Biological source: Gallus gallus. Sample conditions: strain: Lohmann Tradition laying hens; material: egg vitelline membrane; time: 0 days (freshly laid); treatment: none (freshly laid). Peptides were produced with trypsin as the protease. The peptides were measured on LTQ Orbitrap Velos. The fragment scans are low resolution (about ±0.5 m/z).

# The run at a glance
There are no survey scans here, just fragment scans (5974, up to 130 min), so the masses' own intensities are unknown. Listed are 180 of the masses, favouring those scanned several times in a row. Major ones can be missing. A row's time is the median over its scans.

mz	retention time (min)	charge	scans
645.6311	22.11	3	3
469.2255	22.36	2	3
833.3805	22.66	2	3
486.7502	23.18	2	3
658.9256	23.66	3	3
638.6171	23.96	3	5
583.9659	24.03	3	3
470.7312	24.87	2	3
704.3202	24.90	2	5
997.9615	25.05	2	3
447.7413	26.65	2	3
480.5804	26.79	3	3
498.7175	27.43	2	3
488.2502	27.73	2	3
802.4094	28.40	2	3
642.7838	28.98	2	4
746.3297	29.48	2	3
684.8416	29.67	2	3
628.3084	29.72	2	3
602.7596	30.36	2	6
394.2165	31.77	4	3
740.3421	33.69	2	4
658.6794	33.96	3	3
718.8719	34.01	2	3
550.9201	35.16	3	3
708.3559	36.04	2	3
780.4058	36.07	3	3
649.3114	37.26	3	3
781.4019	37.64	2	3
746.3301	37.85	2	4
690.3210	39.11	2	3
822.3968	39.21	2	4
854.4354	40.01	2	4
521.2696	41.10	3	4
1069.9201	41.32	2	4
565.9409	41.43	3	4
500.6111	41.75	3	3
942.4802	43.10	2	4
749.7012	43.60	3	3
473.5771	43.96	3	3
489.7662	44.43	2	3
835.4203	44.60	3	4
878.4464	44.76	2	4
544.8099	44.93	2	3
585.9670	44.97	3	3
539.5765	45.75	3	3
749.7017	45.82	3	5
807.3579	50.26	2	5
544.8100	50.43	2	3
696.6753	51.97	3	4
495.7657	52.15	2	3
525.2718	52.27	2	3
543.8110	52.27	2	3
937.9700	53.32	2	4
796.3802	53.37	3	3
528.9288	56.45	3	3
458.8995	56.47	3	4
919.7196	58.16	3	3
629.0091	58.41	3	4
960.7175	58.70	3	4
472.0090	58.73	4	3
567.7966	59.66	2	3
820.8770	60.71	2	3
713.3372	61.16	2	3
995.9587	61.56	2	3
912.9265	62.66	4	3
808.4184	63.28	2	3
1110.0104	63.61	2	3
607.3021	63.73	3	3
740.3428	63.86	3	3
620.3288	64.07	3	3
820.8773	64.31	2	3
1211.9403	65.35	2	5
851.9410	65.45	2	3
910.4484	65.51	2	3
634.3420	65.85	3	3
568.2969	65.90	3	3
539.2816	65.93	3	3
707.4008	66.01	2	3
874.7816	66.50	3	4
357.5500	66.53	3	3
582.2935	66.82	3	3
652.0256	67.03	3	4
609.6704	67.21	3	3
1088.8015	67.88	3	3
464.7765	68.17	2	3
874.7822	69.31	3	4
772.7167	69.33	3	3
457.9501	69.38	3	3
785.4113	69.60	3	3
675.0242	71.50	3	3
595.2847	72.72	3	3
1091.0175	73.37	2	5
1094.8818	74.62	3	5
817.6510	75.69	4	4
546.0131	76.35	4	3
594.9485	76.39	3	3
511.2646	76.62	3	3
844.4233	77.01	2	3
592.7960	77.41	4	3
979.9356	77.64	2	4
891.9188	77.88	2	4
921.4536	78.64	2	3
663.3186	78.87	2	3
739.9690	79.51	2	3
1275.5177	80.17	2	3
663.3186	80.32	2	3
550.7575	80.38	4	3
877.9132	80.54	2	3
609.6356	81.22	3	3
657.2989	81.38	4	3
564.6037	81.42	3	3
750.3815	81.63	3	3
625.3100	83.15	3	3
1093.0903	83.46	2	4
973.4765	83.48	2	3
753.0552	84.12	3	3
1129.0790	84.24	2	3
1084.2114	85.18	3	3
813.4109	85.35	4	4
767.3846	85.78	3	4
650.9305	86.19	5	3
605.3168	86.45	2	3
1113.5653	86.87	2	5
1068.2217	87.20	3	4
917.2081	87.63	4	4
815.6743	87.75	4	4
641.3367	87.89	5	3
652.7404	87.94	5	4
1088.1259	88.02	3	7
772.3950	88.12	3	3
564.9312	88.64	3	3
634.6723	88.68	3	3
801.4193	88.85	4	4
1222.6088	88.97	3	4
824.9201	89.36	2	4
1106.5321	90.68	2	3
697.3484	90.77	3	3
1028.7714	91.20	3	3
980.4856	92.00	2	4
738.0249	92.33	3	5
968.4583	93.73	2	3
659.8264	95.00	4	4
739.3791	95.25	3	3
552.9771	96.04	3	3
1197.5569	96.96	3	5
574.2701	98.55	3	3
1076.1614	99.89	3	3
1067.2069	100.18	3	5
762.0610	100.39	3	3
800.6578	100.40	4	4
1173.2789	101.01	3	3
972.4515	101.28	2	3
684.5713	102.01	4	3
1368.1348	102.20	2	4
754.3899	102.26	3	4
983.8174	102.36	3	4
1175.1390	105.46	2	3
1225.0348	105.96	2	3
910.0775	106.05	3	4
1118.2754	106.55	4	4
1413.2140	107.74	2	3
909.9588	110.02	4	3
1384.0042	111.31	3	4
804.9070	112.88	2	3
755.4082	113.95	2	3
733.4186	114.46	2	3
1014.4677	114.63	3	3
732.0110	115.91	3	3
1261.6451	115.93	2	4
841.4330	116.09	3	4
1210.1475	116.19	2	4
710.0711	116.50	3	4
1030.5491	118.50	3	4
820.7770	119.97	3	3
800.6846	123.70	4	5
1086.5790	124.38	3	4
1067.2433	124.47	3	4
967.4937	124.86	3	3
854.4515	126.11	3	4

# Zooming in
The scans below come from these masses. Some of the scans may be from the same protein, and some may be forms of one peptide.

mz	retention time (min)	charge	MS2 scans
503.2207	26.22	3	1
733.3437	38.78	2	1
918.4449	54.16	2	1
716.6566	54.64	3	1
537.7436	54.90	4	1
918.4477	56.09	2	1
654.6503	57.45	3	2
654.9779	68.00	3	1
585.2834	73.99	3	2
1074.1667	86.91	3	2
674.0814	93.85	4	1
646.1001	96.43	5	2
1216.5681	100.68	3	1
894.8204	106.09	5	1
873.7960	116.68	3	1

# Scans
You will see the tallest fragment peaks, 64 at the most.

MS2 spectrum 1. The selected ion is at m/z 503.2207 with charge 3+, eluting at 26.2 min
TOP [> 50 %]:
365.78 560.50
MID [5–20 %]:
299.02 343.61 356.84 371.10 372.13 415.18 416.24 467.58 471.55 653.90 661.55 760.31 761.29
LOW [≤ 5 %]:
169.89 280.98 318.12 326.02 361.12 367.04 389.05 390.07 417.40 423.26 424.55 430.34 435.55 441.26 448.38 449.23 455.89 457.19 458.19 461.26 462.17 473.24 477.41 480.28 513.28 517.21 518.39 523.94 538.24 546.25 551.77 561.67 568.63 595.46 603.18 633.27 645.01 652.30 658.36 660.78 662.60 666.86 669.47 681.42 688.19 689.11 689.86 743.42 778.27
Match: WW(+15.99)C(+57.02)NDGRTPGSR
Confidence: strong, 85%
Protein: Lysozyme C (LYZ, P00698)
Peaks accounted for:
y4 416.24
y5 517.21
y7(2+) 365.78
y8(2+) 423.26
y9(2+) 480.28
y10(2+) 560.50
y11(2+) 661.55
b2 389.05
b5 778.27
b2-H2O 371.10
b5-H2O 760.31
a2 361.12
y4 M+1 417.40

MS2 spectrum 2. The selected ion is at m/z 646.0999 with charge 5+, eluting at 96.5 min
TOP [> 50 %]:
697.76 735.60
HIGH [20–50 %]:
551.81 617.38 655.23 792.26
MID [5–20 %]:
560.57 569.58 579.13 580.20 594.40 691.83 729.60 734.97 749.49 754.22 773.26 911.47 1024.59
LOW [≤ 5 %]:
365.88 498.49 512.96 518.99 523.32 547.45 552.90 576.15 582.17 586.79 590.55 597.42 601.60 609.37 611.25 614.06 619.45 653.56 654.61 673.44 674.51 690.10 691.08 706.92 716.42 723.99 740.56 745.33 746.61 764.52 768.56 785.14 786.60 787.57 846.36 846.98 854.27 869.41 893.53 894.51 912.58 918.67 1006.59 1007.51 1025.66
Match: NTDGSTDYGILQINSRWWC(+57.02)NDGRTPGSR
Confidence: very strong, 99%
Protein: Lysozyme C (LYZ, P00698)
Peaks accounted for:
y6 673.44
y15(3+) 617.38
y17(3+) 697.76
y18(3+) 734.97
b6 576.15
b8 854.27
b9 911.47
b9 M+1 912.58

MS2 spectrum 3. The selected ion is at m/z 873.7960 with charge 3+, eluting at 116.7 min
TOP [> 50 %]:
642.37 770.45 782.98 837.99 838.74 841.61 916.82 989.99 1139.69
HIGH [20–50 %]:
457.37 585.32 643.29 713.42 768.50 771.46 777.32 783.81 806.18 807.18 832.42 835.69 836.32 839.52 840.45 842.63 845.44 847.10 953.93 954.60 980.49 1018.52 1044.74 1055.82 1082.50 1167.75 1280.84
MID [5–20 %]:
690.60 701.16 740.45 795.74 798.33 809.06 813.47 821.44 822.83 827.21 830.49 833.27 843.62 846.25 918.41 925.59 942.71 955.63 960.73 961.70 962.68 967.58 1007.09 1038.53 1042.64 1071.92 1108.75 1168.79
Match: AGLGPEEVSEVVLGQVLTAGAGQNPAR
Confidence: strong, 90%
Protein: Acetyl-CoA acetyltransferase 2 (ACAT2, A0A8V0XH76)
Peaks accounted for:
y4 457.37
y5 585.32
y6 642.37
y7 713.42
y8 770.45
y9 841.61
y10 942.71
y11 1055.82
b12 1167.75
b13 1280.84
b16(2+) 782.98
b20(2+) 953.93
b21(2+) 989.99
b22(2+) 1018.52
b23(2+) 1082.50
b19-H2O(2+) 916.82
y6 M+1 643.29
y8 M+1 771.46
y9 M+1 842.63
b12 M+1 1168.79

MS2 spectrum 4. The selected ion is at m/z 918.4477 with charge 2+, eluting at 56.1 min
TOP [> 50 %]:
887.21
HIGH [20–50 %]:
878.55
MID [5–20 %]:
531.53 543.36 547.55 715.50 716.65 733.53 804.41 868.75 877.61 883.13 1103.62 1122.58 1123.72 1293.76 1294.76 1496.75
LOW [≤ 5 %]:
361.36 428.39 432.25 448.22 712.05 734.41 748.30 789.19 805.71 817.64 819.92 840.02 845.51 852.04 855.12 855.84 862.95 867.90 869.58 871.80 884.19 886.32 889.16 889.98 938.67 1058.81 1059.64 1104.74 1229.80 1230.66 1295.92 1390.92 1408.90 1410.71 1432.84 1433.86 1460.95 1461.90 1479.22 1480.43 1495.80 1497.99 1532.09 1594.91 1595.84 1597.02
Match: KIVSDGNGM(+15.99)NAW(+15.99)VAWR
Confidence: weak, 55%
Close rivals: KIVSDGNGM(+15.99)NAWVAW(+15.99)R [very weak, 15%]
The site of the modification is ambiguous.
Protein: Lysozyme C (LYZ, P00698), if the peptide is right
Peaks accounted for (best match):
y2 361.36
y3 432.25
y4 531.53
y5 733.53
y6 804.41
y9 1122.58
y11 1293.76
y13 1495.80
y14 1594.91
b4 428.39
b5 543.36
b11 1103.62
y5-H2O 715.50
y5-H2O M+1 716.65
y5 M+1 734.41
b11 M+1 1104.74
y9 M+1 1123.72

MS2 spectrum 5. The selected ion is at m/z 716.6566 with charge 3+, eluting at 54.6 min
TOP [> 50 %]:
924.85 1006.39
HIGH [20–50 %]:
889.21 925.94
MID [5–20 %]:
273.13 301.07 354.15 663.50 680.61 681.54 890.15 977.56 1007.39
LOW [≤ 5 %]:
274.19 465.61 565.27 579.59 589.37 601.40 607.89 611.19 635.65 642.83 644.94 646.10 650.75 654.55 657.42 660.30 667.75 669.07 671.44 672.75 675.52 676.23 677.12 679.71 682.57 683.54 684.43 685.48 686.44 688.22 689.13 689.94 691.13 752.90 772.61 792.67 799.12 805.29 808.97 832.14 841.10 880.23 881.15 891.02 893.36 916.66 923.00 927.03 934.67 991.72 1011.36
Match: HYAC(+57.02)IQRVEGYC(+57.02)SWYR
Confidence: very strong, 99%
Protein: Metalloproteinase inhibitor 3 (TIMP3, P26652)
Peaks accounted for:
y4 611.19
y13(2+) 889.21
y14(2+) 924.85
y15(2+) 1006.39
b2 301.07
b11-H2O(2+) or b11-NH3(2+) 680.61

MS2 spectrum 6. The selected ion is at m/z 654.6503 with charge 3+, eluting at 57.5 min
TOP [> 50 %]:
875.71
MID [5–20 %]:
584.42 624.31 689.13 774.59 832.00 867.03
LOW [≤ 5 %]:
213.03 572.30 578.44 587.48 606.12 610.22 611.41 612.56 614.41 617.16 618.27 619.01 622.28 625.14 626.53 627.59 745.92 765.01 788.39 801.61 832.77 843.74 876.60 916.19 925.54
Match: IVSDGNGM(+15.99)NAWVAWRNR
Confidence: strong, 90%
Protein: Lysozyme C (LYZ, P00698)
Peaks accounted for:
y11(2+) 689.13
y13(2+) 774.59
y14(2+) 832.00
y15(2+) 875.71
y16(3+) 617.16
b2 213.03
y4-NH3 614.41

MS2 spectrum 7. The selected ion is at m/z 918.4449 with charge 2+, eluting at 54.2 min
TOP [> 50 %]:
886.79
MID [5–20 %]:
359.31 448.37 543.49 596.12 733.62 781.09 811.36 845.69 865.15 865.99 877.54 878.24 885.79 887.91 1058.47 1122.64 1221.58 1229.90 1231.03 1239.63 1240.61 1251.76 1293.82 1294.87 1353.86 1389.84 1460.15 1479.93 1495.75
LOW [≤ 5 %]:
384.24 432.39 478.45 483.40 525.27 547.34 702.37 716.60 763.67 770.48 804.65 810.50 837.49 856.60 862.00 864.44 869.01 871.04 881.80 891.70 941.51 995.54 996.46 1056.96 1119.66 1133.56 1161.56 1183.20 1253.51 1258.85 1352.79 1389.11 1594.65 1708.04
Match: KIVSDGNGM(+15.99)NAWVAW(+15.99)R
Confidence: very weak, 35%
Protein: Lysozyme C (LYZ, P00698), if the peptide is right
Peaks accounted for:
y3 448.37
y4 547.34
y5 733.62
y6 804.65
y9 1122.64
y11 1293.82
y13 1495.75
y15 1708.04
b5 543.49
y2-H2O 359.31

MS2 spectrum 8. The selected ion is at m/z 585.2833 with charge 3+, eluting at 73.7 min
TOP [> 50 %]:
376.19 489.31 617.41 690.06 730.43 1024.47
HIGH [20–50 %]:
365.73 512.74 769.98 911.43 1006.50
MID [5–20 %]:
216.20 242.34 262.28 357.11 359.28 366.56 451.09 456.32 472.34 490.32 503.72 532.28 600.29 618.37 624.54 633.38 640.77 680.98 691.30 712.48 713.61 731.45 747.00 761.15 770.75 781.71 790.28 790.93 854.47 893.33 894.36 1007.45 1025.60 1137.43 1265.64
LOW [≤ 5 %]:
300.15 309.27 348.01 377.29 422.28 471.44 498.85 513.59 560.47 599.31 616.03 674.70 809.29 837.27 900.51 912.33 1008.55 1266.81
Match: NTDGSTDYGILQINSR
Confidence: very strong, 99%
Protein: Lysozyme C (LYZ, P00698)
Peaks accounted for:
y2 262.28
y3 376.19
y4 489.31
y5 617.41
y5(2+) 309.27
y6 730.43
y6(2+) 365.73
y7(2+) 422.28
y8 900.51
y9(2+) 532.28
y14(2+) 769.98
b2 216.20
b8 854.47
b9 911.43
b9(2+) 456.32
b10 1024.47
b10(2+) 512.74
b11 1137.43
b12 1265.64
b12(2+) 633.38
b13(2+) 690.06
b14(2+) 747.00
y3-NH3 359.28
y4-NH3 472.34
y5-H2O 599.31
y14-H2O(2+) 761.15
b9-H2O 893.33
b10-H2O 1006.50
b10-H2O(2+) 503.72
b11-H2O(2+) 560.47
b12-H2O(2+) 624.54
b13-H2O(2+) 680.98
y13(2+) or y6-H2O 712.48
y3 M+1 377.29
y4 M+1 490.32
y5 M+1 618.37
y6 M+1 731.45
b9 M+1 912.33
b10-H2O M+1 1007.45
b10 M+1 1025.60
b12 M+1 1266.81

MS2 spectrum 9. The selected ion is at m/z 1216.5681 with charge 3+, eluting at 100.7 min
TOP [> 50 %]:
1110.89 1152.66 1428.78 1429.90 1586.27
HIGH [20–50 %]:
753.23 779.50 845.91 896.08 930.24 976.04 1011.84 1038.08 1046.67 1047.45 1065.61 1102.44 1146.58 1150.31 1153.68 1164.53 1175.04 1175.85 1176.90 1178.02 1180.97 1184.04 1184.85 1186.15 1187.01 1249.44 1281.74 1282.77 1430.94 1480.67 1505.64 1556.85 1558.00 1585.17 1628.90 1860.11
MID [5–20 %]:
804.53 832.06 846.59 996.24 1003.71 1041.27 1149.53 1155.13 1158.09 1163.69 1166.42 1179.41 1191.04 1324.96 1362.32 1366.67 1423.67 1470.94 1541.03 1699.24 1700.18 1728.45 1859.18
Match: unidentified

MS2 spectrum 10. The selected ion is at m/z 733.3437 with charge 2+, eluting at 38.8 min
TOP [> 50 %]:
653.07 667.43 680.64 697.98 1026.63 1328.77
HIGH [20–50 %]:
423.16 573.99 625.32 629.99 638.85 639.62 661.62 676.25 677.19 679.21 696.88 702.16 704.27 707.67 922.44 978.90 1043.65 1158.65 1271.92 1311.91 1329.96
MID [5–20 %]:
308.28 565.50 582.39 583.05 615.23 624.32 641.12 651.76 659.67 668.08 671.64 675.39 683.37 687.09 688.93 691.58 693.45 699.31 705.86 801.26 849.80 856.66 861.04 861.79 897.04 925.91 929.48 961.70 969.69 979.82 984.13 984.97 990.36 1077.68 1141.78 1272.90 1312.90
Match: HGLDNYRGYSLGN
Confidence: very strong, 99%
Protein: Lysozyme C (LYZ, P00698)
Peaks accounted for:
y8 929.48
y9 1043.65
y10 1158.65
y12 1328.77
b3 308.28
b7 856.66
b11(2+) 638.85
b12(2+) 667.43
y9-NH3 1026.63
b6-NH3 683.37
y12 M+1 1329.96

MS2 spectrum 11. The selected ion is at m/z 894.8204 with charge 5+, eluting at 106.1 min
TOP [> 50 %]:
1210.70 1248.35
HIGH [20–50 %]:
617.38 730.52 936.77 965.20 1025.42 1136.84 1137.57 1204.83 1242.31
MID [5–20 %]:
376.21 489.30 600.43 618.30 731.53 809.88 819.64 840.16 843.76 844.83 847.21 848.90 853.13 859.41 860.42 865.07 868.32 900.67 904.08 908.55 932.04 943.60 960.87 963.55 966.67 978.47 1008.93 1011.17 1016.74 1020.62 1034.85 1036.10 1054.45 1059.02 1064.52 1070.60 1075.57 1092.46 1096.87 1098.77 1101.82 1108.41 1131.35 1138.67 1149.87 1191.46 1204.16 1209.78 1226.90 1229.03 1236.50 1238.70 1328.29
Against scan 8, this peptide measures about 2716.24 Da heavier. Shared peaks include that scan's y3, y4, y5, y6 and y8.
Match: GYSLGNWVC(+57.02)AAKFESNFNTQATNRNTDGSTDYGILQINSR
Confidence: strong, 90%
Protein: Lysozyme C (LYZ, P00698)
Peaks accounted for:
y3 376.21
y4 489.30
y5 617.38
y6 730.52
y7 843.76
y8 900.67
y20(2+) 1098.77
y23(3+) 847.21
b10 1108.41
b17(2+) 966.67
b26(3+) 978.47
b27(3+) 1016.74
b31(3+) 1136.84
y5-NH3 600.43
b8-H2O 859.41
y5 M+1 618.30
y6 M+1 731.53
y7 M+1 844.83

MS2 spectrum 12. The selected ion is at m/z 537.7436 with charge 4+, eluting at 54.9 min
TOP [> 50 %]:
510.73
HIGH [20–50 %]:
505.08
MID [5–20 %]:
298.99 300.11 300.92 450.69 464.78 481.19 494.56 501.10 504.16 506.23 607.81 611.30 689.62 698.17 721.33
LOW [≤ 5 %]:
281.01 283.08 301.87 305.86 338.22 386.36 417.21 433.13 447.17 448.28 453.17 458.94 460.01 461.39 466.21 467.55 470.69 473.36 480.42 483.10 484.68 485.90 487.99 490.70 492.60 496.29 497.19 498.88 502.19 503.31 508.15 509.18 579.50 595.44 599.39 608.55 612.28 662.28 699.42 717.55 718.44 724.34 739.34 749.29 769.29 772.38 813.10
Match: HYAC(+57.02)IQRVEGYC(+57.02)SWYR
Confidence: very strong, 99%
Protein: Metalloproteinase inhibitor 3 (TIMP3, P26652)
Peaks accounted for:
y2 338.22
y4 611.30
b2 300.92
b10(2+) 607.81
b11(2+) 689.62
y4 M+1 612.28

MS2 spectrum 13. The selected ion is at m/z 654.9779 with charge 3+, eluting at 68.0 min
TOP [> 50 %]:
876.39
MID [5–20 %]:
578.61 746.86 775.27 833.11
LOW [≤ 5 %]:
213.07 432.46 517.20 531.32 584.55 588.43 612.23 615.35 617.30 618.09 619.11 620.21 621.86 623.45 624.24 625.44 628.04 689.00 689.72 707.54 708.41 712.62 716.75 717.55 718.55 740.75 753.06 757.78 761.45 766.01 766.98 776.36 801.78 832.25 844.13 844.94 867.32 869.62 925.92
Match: IVSDGN(+0.98)GM(+15.99)NAWVAWRNR
Confidence: weak, 45%
Close rivals: IVSDGNGM(+15.99)NAWVAWRN(+0.98)R [very weak, 10%]; IVSDGNGM(+15.99)N(+0.98)AWVAWRNR [very weak, 5%]
The site of the modification is ambiguous.
Protein: Lysozyme C (LYZ, P00698), if the peptide is right
Peaks accounted for (best match):
y11(2+) 689.00
y13(2+) 775.27
y15(2+) 876.39
y15(3+) 584.55
b2 213.07

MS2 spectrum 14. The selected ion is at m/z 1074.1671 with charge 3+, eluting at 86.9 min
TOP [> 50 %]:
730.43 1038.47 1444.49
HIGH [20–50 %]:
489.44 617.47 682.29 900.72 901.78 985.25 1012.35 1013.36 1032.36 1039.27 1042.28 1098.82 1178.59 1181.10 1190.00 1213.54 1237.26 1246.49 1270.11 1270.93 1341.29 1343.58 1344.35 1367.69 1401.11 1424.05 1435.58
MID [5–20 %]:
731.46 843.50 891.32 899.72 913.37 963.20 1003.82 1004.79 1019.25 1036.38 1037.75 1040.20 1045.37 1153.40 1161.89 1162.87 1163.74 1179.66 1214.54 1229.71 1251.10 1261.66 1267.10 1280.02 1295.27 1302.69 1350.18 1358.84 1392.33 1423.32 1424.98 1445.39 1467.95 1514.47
Match: (+57.02)-FESNFNTQATNRNTDGSTDYGILQINSR
Confidence: very weak, 35%
Close rivals: FE(+57.02)SNFNTQATNRNTDGSTDYGILQINSR [very weak, 35%]
The site of the modification is ambiguous.
Protein: Lysozyme C (LYZ, P00698), if the peptide is right
Peaks accounted for (best match):
y4 489.44
y5 617.47
y6 730.43
y7 843.50
y8 900.72
y10 1178.59
y18(2+) 1012.35
y20(2+) 1098.82
y21(2+) 1162.87
y22(2+) 1213.54
y23(2+) 1270.11
y24(2+) 1343.58
y25(2+) 1401.11
y26(2+) 1444.49
b5 682.29
b12 1467.95
b15(2+) 899.72
b21(2+) 1190.00
b22(2+) 1246.49
b23(2+) 1302.69
b25(2+) 1423.32
b22-H2O(2+) 1237.26
y6 M+1 731.46
y8 M+1 901.78

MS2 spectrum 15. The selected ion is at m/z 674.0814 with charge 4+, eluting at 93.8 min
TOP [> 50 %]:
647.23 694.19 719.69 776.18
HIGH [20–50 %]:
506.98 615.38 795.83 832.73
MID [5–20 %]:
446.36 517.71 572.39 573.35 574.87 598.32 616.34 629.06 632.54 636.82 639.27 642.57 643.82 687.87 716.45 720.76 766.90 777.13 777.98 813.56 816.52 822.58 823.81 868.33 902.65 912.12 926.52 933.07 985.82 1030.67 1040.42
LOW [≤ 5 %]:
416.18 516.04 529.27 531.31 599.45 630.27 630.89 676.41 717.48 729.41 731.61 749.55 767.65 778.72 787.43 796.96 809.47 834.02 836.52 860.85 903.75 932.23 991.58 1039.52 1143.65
Match: NLC(+57.02)NIPC(+57.02)SALLSSDITASVNC(+57.02)AK(+57.02)K
Confidence: weak, 50%
Close rivals: NLC(+57.02)NIPC(+57.02)SALLSSD(+57.02)ITASVNC(+57.02)AKK [very weak, 10%]; NLC(+57.02)NIPC(+57.02)SALLSSDITASVNC(+57.02)AKK(+57.02) [very weak, 5%]
The site of the modification is ambiguous.
Protein: Lysozyme C (LYZ, P00698), if the peptide is right
Peaks accounted for (best match):
y11(2+) 632.54
y13(2+) 719.69
y14(2+) 776.18
y15(2+) 832.73
y16(2+) 868.33
y18(2+) 991.58
b5 615.38
b9 1030.67
b10 1143.65
b10(2+) 572.39
b11(2+) 629.06
y17-H2O(2+) 902.65
b5-NH3 598.32
b5-NH3 M+1 599.45
b5 M+1 616.34

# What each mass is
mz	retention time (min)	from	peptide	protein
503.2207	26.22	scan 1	WW(+15.99)C(+57.02)NDGRTPGSR	LYZ
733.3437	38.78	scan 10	HGLDNYRGYSLGN	LYZ
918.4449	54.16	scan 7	KIVSDGNGM(+15.99)NAWVAW(+15.99)R (only a guess)	LYZ, if the peptide is right
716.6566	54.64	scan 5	HYAC(+57.02)IQRVEGYC(+57.02)SWYR	TIMP3
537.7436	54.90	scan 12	HYAC(+57.02)IQRVEGYC(+57.02)SWYR	TIMP3
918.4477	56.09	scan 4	KIVSDGNGM(+15.99)NAW(+15.99)VAWR (uncertain)	LYZ, if the peptide is right
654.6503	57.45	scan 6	IVSDGNGM(+15.99)NAWVAWRNR	LYZ
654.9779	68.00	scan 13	IVSDGN(+0.98)GM(+15.99)NAWVAWRNR (only a guess)	LYZ, if the peptide is right
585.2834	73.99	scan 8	NTDGSTDYGILQINSR	LYZ
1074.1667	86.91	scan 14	(+57.02)-FESNFNTQATNRNTDGSTDYGILQINSR (only a guess)	LYZ, if the peptide is right
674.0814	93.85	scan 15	NLC(+57.02)NIPC(+57.02)SALLSSDITASVNC(+57.02)AK(+57.02)K (uncertain)	LYZ, if the peptide is right
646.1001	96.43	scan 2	NTDGSTDYGILQINSRWWC(+57.02)NDGRTPGSR	LYZ
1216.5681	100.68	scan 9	unknown	-
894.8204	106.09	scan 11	GYSLGNWVC(+57.02)AAKFESNFNTQATNRNTDGSTDYGILQINSR	LYZ
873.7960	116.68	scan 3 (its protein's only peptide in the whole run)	AGLGPEEVSEVVLGQVLTAGAGQNPAR	ACAT2 (rests on one peptide)

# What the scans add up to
- Scans 1, 2, 6, 8, 10 and 11: 6 peptides of Lysozyme C (LYZ, P00698). These scans cover residues 33-91 and 116-132 of its 147 residues. Scans 4, 7, 13, 14 and 15 may belong here too.